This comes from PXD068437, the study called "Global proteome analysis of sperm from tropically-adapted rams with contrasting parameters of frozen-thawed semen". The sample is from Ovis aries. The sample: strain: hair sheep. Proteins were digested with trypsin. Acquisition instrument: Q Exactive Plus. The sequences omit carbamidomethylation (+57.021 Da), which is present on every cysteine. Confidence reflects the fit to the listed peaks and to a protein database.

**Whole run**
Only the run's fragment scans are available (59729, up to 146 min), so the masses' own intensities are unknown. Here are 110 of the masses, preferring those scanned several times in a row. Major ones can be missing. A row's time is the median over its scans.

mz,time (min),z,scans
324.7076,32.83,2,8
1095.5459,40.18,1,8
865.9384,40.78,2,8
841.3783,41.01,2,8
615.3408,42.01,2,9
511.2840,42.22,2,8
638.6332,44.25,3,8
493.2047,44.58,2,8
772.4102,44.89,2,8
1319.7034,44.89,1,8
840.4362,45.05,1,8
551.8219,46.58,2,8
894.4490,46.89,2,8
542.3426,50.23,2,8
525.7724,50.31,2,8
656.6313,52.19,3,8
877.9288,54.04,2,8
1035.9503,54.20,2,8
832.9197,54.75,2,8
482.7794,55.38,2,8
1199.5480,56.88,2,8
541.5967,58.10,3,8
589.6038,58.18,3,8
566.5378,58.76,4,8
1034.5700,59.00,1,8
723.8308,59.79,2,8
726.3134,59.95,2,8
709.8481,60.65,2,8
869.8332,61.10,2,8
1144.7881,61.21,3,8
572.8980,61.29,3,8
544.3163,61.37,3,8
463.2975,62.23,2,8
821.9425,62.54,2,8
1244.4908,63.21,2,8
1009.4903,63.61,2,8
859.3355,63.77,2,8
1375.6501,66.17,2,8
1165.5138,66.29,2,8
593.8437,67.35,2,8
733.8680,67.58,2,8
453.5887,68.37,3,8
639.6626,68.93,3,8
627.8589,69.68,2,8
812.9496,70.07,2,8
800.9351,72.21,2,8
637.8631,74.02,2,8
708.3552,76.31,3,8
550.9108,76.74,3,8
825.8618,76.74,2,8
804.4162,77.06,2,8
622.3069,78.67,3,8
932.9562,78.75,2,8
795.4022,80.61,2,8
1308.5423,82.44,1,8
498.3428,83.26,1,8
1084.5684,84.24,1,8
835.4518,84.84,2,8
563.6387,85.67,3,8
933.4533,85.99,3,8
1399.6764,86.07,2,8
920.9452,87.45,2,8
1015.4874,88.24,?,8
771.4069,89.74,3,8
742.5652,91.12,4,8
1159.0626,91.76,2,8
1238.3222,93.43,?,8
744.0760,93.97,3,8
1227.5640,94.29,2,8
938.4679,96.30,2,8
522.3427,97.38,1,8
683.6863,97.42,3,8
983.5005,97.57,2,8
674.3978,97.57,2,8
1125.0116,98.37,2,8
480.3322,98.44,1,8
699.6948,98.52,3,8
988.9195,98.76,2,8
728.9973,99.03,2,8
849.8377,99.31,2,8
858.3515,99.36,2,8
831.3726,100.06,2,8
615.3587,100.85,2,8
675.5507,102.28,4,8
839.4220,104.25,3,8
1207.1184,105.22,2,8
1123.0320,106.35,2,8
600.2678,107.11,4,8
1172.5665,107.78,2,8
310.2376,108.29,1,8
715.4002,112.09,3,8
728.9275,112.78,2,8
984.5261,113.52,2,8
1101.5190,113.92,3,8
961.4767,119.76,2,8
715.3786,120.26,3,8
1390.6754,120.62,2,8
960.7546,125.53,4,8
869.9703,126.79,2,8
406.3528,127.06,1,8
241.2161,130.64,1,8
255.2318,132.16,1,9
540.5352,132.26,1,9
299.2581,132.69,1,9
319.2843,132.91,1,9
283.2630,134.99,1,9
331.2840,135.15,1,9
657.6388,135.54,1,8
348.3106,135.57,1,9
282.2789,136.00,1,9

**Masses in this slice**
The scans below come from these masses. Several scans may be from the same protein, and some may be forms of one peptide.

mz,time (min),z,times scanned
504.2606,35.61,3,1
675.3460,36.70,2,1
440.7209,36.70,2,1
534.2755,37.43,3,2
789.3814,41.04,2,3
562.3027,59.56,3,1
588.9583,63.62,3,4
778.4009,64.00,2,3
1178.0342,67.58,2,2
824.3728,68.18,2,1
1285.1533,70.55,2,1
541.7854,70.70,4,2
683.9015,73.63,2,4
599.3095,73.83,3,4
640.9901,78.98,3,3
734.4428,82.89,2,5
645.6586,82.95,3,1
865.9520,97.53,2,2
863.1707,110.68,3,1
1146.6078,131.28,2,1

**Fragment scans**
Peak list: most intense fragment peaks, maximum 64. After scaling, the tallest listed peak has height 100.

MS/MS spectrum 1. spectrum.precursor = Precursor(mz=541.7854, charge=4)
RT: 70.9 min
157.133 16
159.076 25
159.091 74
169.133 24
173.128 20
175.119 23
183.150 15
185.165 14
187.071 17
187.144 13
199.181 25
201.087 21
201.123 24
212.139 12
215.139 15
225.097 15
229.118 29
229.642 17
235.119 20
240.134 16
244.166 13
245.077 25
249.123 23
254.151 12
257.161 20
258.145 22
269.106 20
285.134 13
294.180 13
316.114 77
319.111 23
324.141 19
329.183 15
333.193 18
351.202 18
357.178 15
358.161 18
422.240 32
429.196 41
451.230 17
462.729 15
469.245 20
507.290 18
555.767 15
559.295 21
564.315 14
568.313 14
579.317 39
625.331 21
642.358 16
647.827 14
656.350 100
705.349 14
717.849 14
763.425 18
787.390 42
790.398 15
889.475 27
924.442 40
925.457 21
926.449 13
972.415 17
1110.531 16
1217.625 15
Best candidate: YKPPVGLDALWHMPHFQK, 99%
Protein: Uncharacterized protein (JEQ12_013451, A0A6P3E459)
Assignments: 159.091 is W immonium, 254.151 is int PVG, 257.161 is y2-18, 258.145 is y2-17, 294.180 is int PPV, 351.202 is int PPVG, 357.178 is int GLDA, 422.240 is y3, 462.729 is y7^2+, 469.245 is b4-17, 555.767 is y8^2+, 559.295 is y4, 568.313 is b5-17, 579.317 is int PPVGLD, 625.331 is b6-17, 642.358 is b6, 647.827 is y10^2+, 656.350 is y5, 705.349 is y11^2+, 787.390 is y6, 790.398 is y13^2+, 924.442 is y7, 1110.531 is y8

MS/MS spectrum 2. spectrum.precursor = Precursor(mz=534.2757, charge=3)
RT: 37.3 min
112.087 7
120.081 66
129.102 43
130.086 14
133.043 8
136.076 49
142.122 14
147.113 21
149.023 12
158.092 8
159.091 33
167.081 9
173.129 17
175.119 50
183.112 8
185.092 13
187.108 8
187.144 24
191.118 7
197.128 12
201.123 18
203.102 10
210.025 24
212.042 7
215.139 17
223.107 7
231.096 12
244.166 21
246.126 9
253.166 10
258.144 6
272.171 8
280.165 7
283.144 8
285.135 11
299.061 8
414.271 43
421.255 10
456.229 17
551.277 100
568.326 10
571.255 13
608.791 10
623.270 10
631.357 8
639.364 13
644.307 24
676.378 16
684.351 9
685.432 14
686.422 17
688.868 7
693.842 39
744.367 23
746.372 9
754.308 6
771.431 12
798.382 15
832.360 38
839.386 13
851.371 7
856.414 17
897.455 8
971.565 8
Best candidate: LTVADIRPGMENER, 99%
Protein: Uncharacterized protein (JEQ12_013451, A0A6P3E459)
Assignments: 112.087 is R-17 immonium, 158.092 is y1-17, 175.119 is y1, 187.144 is a2, 197.128 is b2-18, 215.139 is b2, 551.277 is y9^2+, 608.791 is y10^2+, 644.307 is y11^2+, 693.842 is y12^2+, 744.367 is y13^2+, 832.360 is y7

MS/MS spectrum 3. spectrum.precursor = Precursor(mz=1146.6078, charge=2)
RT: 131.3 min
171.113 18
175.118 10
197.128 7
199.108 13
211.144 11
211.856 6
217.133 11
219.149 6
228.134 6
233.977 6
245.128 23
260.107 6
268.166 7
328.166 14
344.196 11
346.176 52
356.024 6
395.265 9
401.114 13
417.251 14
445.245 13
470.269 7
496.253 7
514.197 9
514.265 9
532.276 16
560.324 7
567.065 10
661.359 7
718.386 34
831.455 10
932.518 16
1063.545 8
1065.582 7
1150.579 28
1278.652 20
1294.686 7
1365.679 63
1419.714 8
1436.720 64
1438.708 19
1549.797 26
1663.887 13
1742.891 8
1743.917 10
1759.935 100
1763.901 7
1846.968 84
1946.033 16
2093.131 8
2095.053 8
Best candidate: none found
A peptide near this m/z would explain some peaks: TPFVSPLLASQSMTIGTQIGSR/2 at m/z 1146.11, with 175.118 is y1, 199.108 is b2, 346.176 is b3, 445.245 is b4, 532.276 is b5, 661.359 is y6, 718.386 is y7, 932.518 is y9, 1278.652 is y12, 1365.679 is y13, 1436.720 is y14, 1549.797 is y15, 1759.935 is y17, 1846.968 is y18, 1946.033 is y19

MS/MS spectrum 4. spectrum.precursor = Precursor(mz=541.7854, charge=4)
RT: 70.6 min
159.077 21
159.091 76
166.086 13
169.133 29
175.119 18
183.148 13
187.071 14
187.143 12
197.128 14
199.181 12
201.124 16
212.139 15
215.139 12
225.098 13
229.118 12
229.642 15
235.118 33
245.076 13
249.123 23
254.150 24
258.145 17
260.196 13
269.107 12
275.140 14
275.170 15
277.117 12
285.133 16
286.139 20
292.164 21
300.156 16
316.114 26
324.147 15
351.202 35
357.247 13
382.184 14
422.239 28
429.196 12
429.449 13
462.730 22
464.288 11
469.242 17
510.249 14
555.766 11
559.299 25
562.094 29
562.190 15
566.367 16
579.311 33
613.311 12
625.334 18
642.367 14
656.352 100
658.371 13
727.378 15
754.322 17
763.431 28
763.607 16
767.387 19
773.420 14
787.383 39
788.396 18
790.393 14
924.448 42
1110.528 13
The same precursor as scan 1 and at about the same time. Shared peaks include scan 1's y4, y5, y6, y7, y7^2+, y8, y8^2+ and y13^2+.
Best candidate: YKPPVGLDALWHMPHFQK, 99%
Protein: Uncharacterized protein (JEQ12_013451, A0A6P3E459)
Assignments: 159.091 is W immonium, 254.150 is int PVG, 258.145 is y2-17, 275.140 is b2-17, 275.170 is y2, 286.139 is int GLD, 292.164 is b2, 300.156 is int LDA, 351.202 is int PPVG, 382.184 is int PHF, 422.239 is y3, 462.730 is y7^2+, 464.288 is int PPVGL, 469.242 is b4-17, 510.249 is int PHFQ, 555.766 is y8^2+, 559.299 is y4, 579.311 is int PPVGLD, 625.334 is b6-17, 642.367 is b6, 656.352 is y5, 787.383 is y6, 790.393 is y13^2+, 924.448 is y7, 1110.528 is y8

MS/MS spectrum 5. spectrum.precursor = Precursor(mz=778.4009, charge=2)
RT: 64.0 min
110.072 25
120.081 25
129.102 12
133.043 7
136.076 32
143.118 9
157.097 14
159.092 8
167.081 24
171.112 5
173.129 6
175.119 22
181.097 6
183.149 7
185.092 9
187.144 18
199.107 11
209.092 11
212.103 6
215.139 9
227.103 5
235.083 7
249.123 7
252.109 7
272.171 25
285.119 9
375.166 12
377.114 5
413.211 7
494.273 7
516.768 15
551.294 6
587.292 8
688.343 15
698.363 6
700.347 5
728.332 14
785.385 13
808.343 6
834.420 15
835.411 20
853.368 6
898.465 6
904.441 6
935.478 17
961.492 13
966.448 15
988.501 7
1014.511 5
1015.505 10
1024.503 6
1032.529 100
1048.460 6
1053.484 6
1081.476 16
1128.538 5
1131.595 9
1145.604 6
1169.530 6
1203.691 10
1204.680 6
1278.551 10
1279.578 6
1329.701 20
Best candidate: EPPSLPPNMTFGIR, 90%
Protein: Uncharacterized protein (JEQ12_013451, A0A6P3E459)
Assignments: 120.081 is F immonium, 175.119 is y1, 199.107 is a2, 209.092 is b2-18, 227.103 is b2, 516.768 is y9^2+, 935.478 is y8, 1014.511 is y9-18, 1015.505 is y9-17, 1032.529 is y9, 1145.604 is y10, 1329.701 is y12
Probable co-eluting peptide: TLNM(ox)DMFTWEPR/2 at m/z 778.85, with 215.139 is b2, 272.171 is y2, 587.292 is y4, 688.343 is y5, 835.411 is y6, 966.448 is y7, 1081.476 is y8

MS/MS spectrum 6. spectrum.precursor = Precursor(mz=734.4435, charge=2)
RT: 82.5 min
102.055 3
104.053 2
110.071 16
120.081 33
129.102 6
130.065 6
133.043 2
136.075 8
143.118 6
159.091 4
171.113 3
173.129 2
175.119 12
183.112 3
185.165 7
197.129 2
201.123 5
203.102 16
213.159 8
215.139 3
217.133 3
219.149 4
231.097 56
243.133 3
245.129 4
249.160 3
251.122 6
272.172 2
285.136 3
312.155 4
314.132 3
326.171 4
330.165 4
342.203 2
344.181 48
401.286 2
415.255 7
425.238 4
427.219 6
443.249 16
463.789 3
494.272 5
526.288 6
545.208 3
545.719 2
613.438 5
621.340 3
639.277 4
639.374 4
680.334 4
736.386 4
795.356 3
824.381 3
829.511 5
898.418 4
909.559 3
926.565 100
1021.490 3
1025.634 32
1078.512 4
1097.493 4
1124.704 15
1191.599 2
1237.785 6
Best candidate: TELVVPSELVLLR, 99%
Protein: Galectin-3-binding protein (JEQ12_002506, A0A6P7EIL1)
Assignments: 102.055 is E immonium, 175.119 is y1, 185.165 is int LV-28, 197.129 is int VP, 203.102 is a2, 213.159 is int LV, 215.139 is int EL-28, 231.097 is b2, 243.133 is int EL, 312.155 is int SEL-18, 314.132 is int PSE, 326.171 is b3-18, 330.165 is int SEL, 342.203 is int ELV, 344.181 is b3, 401.286 is y3, 415.255 is a4, 425.238 is b4-18, 427.219 is int PSEL, 443.249 is b4, 463.789 is y8^2+, 526.288 is int PSELV, 613.438 is y5, 639.374 is b6, 829.511 is y7, 926.565 is y8, 1025.634 is y9, 1124.704 is y10, 1237.785 is y11

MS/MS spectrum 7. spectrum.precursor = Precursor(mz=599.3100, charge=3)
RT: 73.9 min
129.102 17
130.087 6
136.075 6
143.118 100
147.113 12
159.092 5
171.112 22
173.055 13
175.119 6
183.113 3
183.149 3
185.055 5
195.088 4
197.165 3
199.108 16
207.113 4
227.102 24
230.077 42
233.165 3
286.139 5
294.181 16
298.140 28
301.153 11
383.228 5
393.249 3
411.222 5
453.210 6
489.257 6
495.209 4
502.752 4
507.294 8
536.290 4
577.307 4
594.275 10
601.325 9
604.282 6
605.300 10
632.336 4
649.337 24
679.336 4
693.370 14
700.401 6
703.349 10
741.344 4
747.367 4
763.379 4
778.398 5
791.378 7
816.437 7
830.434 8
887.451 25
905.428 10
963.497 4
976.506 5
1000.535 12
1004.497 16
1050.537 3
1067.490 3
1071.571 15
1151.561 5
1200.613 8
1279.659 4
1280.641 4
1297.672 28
Best candidate: GLDGGVPEAIGHWNVFK, 99%
Protein: Uncharacterized protein (JEQ12_013451, A0A6P3E459)
Assignments: 129.102 is y1-18, 130.087 is y1-17, 143.118 is a2, 147.113 is y1, 159.092 is W immonium, 171.112 is b2, 173.055 is int DG, 195.088 is int GH, 199.108 is int PE-28, 227.102 is int PE, 230.077 is int DGG, 286.139 is b3, 294.181 is y2, 298.140 is int PEA, 393.249 is y3, 411.222 is int PEAI, 495.209 is int GHWN, 507.294 is y4, 536.290 is y9^2+, 605.300 is int PEAIGH, 649.337 is y11^2+, 693.370 is y5, 830.434 is y6, 887.451 is y7, 1000.535 is y8, 1071.571 is y9, 1200.613 is y10, 1279.659 is y11-18, 1280.641 is y11-17, 1297.672 is y11

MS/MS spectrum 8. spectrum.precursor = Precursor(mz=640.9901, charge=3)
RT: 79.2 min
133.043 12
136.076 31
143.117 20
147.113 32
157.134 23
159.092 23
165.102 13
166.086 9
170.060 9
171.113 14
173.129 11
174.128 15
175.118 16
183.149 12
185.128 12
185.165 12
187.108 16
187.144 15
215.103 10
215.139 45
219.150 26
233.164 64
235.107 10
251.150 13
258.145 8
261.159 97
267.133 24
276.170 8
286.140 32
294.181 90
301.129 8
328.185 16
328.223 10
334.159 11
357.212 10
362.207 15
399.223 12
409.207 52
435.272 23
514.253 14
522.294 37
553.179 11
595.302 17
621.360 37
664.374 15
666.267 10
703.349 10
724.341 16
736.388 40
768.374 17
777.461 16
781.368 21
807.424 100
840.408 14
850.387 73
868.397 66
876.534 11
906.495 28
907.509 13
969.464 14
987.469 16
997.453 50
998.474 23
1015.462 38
Best candidate: ALLHCEGSFVADVIDFK, 99%
Protein: Galectin-3-binding protein (JEQ12_002506, A0A6P7EIL1)
Assignments: 133.043 is C(cam) immonium, 143.117 is int VA-28, 147.113 is y1, 157.134 is a2, 171.113 is int VA, 185.128 is b2, 187.108 is int DV-28, 215.103 is int DV, 235.107 is int SF, 251.150 is int LH, 276.170 is y2-18, 286.140 is int VAD, 294.181 is y2, 328.185 is int DVI, 399.223 is int ADVI, 409.207 is y3, 435.272 is b4, 522.294 is y4, 595.302 is b5, 621.360 is y5, 724.341 is b6, 736.388 is y6, 781.368 is b7, 807.424 is y7, 840.408 is a8, 850.387 is b8-18, 868.397 is b8, 906.495 is y8, 987.469 is a9, 997.453 is b9-18, 1015.462 is b9

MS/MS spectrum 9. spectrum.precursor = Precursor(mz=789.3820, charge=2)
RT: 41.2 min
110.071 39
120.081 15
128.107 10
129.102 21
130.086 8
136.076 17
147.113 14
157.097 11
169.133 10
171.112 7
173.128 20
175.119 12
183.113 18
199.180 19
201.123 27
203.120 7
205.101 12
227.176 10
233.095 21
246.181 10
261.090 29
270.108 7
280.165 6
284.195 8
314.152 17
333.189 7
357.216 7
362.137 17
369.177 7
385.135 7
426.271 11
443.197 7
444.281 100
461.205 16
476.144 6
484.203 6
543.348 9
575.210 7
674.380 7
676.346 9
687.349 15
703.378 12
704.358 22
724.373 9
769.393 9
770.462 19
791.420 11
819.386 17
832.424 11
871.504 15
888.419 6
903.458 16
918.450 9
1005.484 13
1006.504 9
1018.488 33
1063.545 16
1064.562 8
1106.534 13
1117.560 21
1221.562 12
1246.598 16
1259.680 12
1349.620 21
Best candidate: VTMEVDAECVPTVK, 99%
Protein: Galectin-3-binding protein (JEQ12_002506, A0A6P7EIL1)
Assignments: 129.102 is y1-18, 130.086 is y1-17, 147.113 is y1, 173.128 is a2, 183.113 is b2-18, 201.123 is b2, 246.181 is y2, 314.152 is b3-18, 362.137 is int TME, 426.271 is y4-18, 443.197 is b4-18, 444.281 is y4, 461.205 is b4, 476.144 is int DAEC, 543.348 is y5, 703.378 is y6, 832.424 is y7, 903.458 is y8, 1018.488 is y9, 1117.560 is y10, 1246.598 is y11
Probable co-eluting peptide: ILGADTSVDLEETGR/2 at m/z 788.40, with 175.119 is y1, 227.176 is b2, 284.195 is b3, 333.189 is y3, 704.358 is y6, 819.386 is y7, 918.450 is y8, 1005.484 is y9, 1106.534 is y10, 1221.562 is y11, 1349.620 is y13

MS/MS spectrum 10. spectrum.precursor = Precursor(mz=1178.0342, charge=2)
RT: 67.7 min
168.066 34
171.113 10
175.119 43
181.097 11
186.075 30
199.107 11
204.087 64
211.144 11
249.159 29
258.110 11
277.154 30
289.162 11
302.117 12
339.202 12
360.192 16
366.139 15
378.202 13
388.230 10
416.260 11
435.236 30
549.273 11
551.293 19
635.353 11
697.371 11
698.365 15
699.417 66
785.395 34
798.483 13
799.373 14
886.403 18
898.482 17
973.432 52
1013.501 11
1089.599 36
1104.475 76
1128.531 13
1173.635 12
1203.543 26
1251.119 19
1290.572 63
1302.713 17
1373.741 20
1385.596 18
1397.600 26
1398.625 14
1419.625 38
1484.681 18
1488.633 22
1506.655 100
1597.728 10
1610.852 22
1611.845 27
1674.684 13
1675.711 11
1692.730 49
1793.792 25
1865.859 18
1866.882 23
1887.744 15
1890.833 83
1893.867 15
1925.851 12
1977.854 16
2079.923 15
Best candidate: LYTSPTWSESVMSSSYNPYR, 99%
Protein: Galectin-3-binding protein (JEQ12_002506, A0A6P7EIL1)
Assignments: 171.113 is int PT-28, 175.119 is y1, 181.097 is int PT-18, 199.107 is int PT, 249.159 is a2, 277.154 is b2, 360.192 is b3-18, 378.202 is b3, 435.236 is y3, 549.273 is y4, 799.373 is y6, 886.403 is y7, 973.432 is y8, 1104.475 is y9, 1203.543 is y10, 1290.572 is y11, 1419.625 is y12, 1488.633 is y13-18, 1506.655 is y13, 1675.711 is y14-17, 1692.730 is y14, 1793.792 is y15, 1890.833 is y16, 1977.854 is y17

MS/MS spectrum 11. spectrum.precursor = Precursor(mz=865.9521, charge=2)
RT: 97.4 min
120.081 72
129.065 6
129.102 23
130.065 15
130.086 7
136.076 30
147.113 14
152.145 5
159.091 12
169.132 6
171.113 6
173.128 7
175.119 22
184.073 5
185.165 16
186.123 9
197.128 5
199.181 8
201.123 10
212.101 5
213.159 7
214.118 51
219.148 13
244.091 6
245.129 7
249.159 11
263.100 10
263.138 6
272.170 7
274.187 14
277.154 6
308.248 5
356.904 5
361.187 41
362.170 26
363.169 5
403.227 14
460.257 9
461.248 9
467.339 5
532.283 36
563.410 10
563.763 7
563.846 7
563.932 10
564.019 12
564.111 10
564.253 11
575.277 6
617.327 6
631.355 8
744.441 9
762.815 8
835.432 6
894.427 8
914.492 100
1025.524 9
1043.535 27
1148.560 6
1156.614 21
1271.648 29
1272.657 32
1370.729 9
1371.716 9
Best candidate: unknown

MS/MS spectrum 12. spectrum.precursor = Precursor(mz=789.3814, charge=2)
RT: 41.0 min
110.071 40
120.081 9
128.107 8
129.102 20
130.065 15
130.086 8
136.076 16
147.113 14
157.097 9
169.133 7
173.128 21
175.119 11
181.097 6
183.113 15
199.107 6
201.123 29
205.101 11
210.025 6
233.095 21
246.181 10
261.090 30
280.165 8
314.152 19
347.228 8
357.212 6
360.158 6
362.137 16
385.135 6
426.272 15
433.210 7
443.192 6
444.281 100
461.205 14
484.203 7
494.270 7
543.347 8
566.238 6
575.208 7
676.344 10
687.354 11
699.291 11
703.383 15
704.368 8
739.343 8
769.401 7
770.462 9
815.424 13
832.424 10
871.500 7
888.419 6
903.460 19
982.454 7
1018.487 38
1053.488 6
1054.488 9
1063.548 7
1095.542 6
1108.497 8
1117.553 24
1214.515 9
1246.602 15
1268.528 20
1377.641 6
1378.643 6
The same precursor as scan 9 and at about the same time. Shared peaks include that scan's y4, y5, y6, y7, y8, y9, y10 and y11.
Best candidate: VTMEVDAECVPTVK, 99%
Protein: Galectin-3-binding protein (JEQ12_002506, A0A6P7EIL1)
Assignments: 129.102 is y1-18, 130.086 is y1-17, 147.113 is y1, 173.128 is a2, 181.097 is int PT-18, 183.113 is b2-18, 199.107 is int PT, 201.123 is b2, 205.101 is int TM-28, 233.095 is int TM, 246.181 is y2, 261.090 is int ME, 314.152 is b3-18, 347.228 is y3, 360.158 is int MEV, 362.137 is int TME, 426.272 is y4-18, 433.210 is a4, 443.192 is b4-18, 444.281 is y4, 461.205 is b4, 543.347 is y5, 703.383 is y6, 832.424 is y7, 903.460 is y8, 1018.487 is y9, 1117.553 is y10, 1246.602 is y11, 1377.641 is y12, 1378.643 is y12 13C

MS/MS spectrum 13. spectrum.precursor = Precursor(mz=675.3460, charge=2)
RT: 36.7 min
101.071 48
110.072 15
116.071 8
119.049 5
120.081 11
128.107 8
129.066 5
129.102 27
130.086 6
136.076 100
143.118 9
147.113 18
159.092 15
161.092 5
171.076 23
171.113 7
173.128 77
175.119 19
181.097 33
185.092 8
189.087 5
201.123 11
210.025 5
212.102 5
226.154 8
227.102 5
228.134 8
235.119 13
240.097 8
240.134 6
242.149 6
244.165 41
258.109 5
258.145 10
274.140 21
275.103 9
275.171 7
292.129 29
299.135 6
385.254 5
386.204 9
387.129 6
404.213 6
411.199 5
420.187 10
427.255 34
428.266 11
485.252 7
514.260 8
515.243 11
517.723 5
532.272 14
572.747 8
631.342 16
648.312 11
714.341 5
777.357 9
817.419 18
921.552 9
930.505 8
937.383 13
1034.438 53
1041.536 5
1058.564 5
Best candidate: YQQLWVQEQK, 99%
Protein: Uncharacterized protein (JEQ12_013451, A0A6P3E459)
Assignments: 101.071 is Q immonium, 129.102 is y1-18, 130.086 is y1-17, 136.076 is Y immonium, 147.113 is y1, 159.092 is W immonium, 258.145 is y2-17, 275.103 is b2-17, 275.171 is y2, 292.129 is b2, 386.204 is y3-18, 404.213 is y3, 420.187 is b3, 514.260 is y4-18, 515.243 is y4-17, 532.272 is y4, 631.342 is y5, 817.419 is y6, 930.505 is y7, 1041.536 is y8-17, 1058.564 is y8
Probable co-eluting peptide: STQPCEYYFR/2 at m/z 675.79, with 175.119 is y1, 189.087 is b2, 485.252 is y3, 648.312 is y4, 777.357 is y5, 937.383 is y6, 1034.438 is y7

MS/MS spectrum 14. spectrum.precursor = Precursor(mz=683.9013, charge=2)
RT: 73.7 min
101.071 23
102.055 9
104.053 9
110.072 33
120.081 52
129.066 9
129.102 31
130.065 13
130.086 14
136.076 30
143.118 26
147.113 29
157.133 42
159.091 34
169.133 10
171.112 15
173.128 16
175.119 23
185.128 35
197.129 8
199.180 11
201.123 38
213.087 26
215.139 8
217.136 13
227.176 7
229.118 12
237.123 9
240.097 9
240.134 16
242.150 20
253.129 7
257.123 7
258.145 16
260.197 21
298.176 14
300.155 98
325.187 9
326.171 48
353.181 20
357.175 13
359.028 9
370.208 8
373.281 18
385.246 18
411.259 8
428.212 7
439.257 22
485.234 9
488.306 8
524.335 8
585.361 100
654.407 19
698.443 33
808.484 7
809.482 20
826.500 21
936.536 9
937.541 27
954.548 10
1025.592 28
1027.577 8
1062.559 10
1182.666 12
Best candidate: no reliable match

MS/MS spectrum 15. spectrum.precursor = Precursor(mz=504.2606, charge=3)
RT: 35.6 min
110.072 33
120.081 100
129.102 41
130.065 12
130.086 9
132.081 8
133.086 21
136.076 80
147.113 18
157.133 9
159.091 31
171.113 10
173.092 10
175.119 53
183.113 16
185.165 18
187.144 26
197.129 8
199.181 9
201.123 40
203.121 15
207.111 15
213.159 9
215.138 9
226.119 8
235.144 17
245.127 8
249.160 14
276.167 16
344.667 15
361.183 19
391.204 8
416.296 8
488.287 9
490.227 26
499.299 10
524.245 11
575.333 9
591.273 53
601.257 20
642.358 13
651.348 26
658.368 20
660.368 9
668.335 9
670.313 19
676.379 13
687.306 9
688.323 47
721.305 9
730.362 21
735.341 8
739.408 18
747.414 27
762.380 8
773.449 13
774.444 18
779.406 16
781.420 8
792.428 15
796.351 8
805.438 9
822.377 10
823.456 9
Best candidate: VGPHLATFPTEADR, 99%
Protein: Uncharacterized protein (JEQ12_013451, A0A6P3E459)
Assignments: 110.072 is H immonium, 120.081 is F immonium, 129.102 is a2, 175.119 is y1, 344.667 is y6^2+, 361.183 is y3, 391.204 is b4, 490.227 is y4, 575.333 is b6, 591.273 is y5, 658.368 is b7-18, 670.313 is y6-18, 676.379 is b7, 688.323 is y6, 805.438 is b8-18, 823.456 is b8

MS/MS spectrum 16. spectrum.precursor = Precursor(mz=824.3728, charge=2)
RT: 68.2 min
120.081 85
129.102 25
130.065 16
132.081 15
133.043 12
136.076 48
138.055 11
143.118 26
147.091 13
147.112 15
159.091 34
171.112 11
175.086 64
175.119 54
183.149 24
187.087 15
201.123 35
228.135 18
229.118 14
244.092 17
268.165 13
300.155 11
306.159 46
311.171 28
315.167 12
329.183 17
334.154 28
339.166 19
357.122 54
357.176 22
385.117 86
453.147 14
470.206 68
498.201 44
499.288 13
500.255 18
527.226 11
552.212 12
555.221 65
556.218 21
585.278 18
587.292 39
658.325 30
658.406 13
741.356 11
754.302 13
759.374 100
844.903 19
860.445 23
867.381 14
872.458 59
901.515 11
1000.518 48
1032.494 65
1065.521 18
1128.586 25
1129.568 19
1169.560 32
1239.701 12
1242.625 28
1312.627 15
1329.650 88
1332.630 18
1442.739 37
Best candidate: ADIYCEVCEYVVK, 60%
Protein: Prosaposin (PSAP, A0AC11C3C5), if the peptide is right
Assignments: 129.102 is y1-18, 133.043 is C(cam) immonium, 136.076 is Y immonium, 147.112 is y1, 300.155 is b3

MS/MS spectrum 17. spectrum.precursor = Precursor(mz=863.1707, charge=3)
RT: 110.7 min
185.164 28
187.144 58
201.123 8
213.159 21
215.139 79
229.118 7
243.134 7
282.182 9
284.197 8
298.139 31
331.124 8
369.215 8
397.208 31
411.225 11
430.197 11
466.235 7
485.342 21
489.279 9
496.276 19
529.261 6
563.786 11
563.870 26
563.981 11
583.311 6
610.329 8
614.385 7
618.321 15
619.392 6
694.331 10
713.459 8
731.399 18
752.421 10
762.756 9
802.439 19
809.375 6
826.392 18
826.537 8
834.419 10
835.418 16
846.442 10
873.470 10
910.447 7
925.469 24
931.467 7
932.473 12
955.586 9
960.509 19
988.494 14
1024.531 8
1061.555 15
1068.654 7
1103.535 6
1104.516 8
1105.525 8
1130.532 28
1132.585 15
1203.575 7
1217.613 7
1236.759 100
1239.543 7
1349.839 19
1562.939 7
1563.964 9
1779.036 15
Best candidate: TLVPAEVVSENVIPALELVEPIKK, 90%
Protein: Prosaposin (PSAP, A0AC11C3C5)
Assignments: 187.144 is a2, 215.139 is b2, 282.182 is int IPA, 298.139 is int PAE, 331.124 is int SEN, 397.208 is int VPAE, 411.225 is int PALE, 485.342 is y4, 496.276 is int PAEVV, 583.311 is int PAEVVS, 614.385 is y5, 713.459 is y6, 826.537 is y7, 955.586 is y8, 1068.654 is y9, 1236.759 is y11, 1349.839 is y12, 1562.939 is y14, 1779.036 is y16
Probable co-eluting peptide: QEELGDLVDKEMAATSAAIEAATAR/3 at m/z 864.09, with 489.279 is y5, 618.321 is y6, 731.399 is y7, 802.439 is y8, 960.509 is y10, 1061.555 is y11

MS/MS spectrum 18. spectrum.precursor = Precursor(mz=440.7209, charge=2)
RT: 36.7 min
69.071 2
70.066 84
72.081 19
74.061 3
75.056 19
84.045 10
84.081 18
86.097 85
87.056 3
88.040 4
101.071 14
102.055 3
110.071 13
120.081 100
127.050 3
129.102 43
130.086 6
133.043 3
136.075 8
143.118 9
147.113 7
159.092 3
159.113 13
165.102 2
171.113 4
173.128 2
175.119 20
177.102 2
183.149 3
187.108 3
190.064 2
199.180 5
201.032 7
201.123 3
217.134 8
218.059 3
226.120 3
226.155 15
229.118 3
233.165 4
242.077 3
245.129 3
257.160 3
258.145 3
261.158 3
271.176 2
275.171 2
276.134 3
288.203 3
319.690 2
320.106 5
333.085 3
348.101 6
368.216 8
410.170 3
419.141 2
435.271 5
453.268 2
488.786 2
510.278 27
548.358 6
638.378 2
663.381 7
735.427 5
Best candidate: GCDLFIR, 98%
Protein: Galectin-3-binding protein (JEQ12_002506, A0A6P7EIL1)
Assignments: 86.097 is L/I immonium, 88.040 is D immonium, 120.081 is F immonium, 133.043 is C(cam) immonium, 175.119 is y1, 190.064 is a2, 218.059 is b2, 271.176 is y2-17, 288.203 is y2, 333.085 is b3, 435.271 is y3, 548.358 is y4, 663.381 is y5

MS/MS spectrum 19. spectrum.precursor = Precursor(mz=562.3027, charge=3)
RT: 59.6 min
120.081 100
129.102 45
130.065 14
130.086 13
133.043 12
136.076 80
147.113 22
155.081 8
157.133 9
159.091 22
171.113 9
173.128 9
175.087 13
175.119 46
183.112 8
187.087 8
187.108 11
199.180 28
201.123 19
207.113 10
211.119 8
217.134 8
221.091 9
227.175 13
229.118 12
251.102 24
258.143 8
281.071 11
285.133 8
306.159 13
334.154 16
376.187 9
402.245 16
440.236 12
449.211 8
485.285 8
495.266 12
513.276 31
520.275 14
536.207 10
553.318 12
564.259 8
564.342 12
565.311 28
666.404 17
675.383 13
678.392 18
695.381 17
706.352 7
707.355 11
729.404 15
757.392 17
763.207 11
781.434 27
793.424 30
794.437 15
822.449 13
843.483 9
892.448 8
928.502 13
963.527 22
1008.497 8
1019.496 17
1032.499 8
Best candidate: ARPSTPFFDLLQHR, 99%
Protein: Uncharacterized protein (JEQ12_013451, A0A6P3E459)
Assignments: 120.081 is F immonium, 175.119 is y1, 211.119 is b2-17, 376.187 is int FDL, 440.236 is y3, 485.285 is a5, 495.266 is b5-18, 513.276 is b5, 553.318 is y4, 666.404 is y5, 729.404 is a7, 757.392 is b7, 781.434 is y6, 928.502 is y7, 1019.496 is b9

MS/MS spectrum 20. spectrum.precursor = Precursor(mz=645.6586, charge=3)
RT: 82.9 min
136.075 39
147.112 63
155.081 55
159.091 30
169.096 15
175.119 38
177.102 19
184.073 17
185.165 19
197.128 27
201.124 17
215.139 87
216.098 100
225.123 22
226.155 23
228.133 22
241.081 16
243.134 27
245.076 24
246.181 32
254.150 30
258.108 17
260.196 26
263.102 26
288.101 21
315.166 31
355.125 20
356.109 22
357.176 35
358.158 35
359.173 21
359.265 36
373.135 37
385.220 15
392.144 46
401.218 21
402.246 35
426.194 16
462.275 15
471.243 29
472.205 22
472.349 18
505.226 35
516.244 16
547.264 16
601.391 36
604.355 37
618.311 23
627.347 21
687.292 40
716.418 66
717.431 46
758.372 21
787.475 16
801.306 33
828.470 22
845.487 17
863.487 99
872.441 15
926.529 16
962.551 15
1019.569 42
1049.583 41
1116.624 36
Best candidate: unidentified

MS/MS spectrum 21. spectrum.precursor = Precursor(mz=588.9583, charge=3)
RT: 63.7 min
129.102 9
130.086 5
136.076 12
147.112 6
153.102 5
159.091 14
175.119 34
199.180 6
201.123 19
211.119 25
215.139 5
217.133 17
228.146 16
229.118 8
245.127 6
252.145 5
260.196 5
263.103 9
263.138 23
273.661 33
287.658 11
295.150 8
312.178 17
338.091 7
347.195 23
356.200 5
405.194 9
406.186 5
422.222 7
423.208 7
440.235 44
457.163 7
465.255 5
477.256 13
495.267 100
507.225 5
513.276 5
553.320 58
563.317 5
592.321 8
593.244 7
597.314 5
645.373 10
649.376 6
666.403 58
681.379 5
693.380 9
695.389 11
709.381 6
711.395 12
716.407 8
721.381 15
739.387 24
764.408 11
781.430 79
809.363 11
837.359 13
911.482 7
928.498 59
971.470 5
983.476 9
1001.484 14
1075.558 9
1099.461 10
Against scan 19, this peptide measures about 79.97 Da heavier. Recurring here: that scan's y1, y3, y4, y5, y6 and y7. Shifted by that mass: scan 19's b5 to 593.244, b7 to 837.359, b9 to 1099.461.
Best candidate: ARPST(ph)PFFDLLQHR, 55%; ARPS(ph)TPFFDLLQHR, 40%
Protein: Uncharacterized protein (JEQ12_013451, A0A6P3E459)
Assignments, taking the likeliest candidate: 175.119 is y1, 201.123 is int DL-28, 211.119 is b2-17, 217.133 is int PF-28, 228.146 is b2, 229.118 is int DL, 245.127 is int PF, 263.103 is int FD, 295.150 is y2-17, 312.178 is y2, 422.222 is y3-18, 423.208 is y3-17, 440.235 is y3, 495.267 is b5-98, 507.225 is int PFFD, 553.320 is y4, 592.321 is b6-98, 593.244 is b5, 649.376 is y5-17, 666.403 is y5, 739.387 is b7-98, 764.408 is y6-17, 781.430 is y6, 837.359 is b7, 928.498 is y7, 1001.484 is b9-98, 1075.558 is y8, 1099.461 is b9

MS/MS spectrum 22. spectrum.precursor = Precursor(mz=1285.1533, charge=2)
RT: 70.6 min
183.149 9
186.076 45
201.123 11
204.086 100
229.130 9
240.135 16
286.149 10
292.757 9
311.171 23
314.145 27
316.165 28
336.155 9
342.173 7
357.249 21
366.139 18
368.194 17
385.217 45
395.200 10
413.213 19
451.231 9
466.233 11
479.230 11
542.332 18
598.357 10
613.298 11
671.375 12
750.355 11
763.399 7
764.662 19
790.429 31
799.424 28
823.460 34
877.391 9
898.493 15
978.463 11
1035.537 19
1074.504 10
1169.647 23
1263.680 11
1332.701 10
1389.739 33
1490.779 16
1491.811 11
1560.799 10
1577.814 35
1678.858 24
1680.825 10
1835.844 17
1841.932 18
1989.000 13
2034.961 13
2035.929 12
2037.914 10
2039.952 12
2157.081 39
Best candidate: AGGAGVPAFYTSTGYGTLVQEGGAPIK, 99%
Protein: 3-oxoacid CoA-transferase 1 (OXCT1, A0AC11D224)
Assignments: 286.149 is a5, 314.145 is b5, 316.165 is int PAF, 357.249 is y3, 385.217 is a6, 395.200 is b6-18, 413.213 is b6, 479.230 is int PAFY, 542.332 is y6, 671.375 is y7, 799.424 is y8, 898.493 is y9, 1169.647 is y12, 1332.701 is y13, 1389.739 is y14, 1490.779 is y15, 1560.799 is y16-17, 1577.814 is y16, 1678.858 is y17, 1841.932 is y18, 1989.000 is y19, 2157.081 is y21

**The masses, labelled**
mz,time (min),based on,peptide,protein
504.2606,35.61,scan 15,VGPHLATFPTEADR,Uncharacterized protein (A0A6P3E459)
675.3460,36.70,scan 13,YQQLWVQEQK,Uncharacterized protein (A0A6P3E459)
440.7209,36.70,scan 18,GCDLFIR,Galectin-3-binding protein (A0A6P7EIL1)
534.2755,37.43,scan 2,LTVADIRPGMENER,Uncharacterized protein (A0A6P3E459)
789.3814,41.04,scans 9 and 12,VTMEVDAECVPTVK,Galectin-3-binding protein (A0A6P7EIL1)
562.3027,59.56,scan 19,ARPSTPFFDLLQHR,Uncharacterized protein (A0A6P3E459)
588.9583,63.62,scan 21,ARPST(ph)PFFDLLQHR (site uncertain),Uncharacterized protein (A0A6P3E459)
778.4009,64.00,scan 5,EPPSLPPNMTFGIR,Uncharacterized protein (A0A6P3E459)
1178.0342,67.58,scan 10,LYTSPTWSESVMSSSYNPYR,Galectin-3-binding protein (A0A6P7EIL1)
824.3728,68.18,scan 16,ADIYCEVCEYVVK (uncertain),"PSAP, if the peptide is right"
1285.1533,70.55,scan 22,AGGAGVPAFYTSTGYGTLVQEGGAPIK,OXCT1
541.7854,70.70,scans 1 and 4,YKPPVGLDALWHMPHFQK,Uncharacterized protein (A0A6P3E459)
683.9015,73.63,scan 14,unassigned,-
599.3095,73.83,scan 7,GLDGGVPEAIGHWNVFK,Uncharacterized protein (A0A6P3E459)
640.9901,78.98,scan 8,ALLHCEGSFVADVIDFK,Galectin-3-binding protein (A0A6P7EIL1)
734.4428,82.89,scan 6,TELVVPSELVLLR,Galectin-3-binding protein (A0A6P7EIL1)
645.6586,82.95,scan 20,unassigned,-
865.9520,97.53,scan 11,unassigned,-
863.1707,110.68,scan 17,TLVPAEVVSENVIPALELVEPIKK,PSAP
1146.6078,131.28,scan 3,unassigned,-

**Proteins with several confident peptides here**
- Scans 1, 2, 4, 5, 7, 13, 15, 19 and 21: 7 peptides of Uncharacterized protein (JEQ12_013451, A0A6P3E459). These scans cover residues 36-49, 91-107, 160-197 and 227-258 of its 284 residues.
- Scans 6, 8, 9, 10, 12 and 18: 5 peptides of Galectin-3-binding protein (JEQ12_002506, A0A6P7EIL1). These scans cover residues 155-161, 196-209, 314-326, 411-430 and 493-509 of its 556 residues.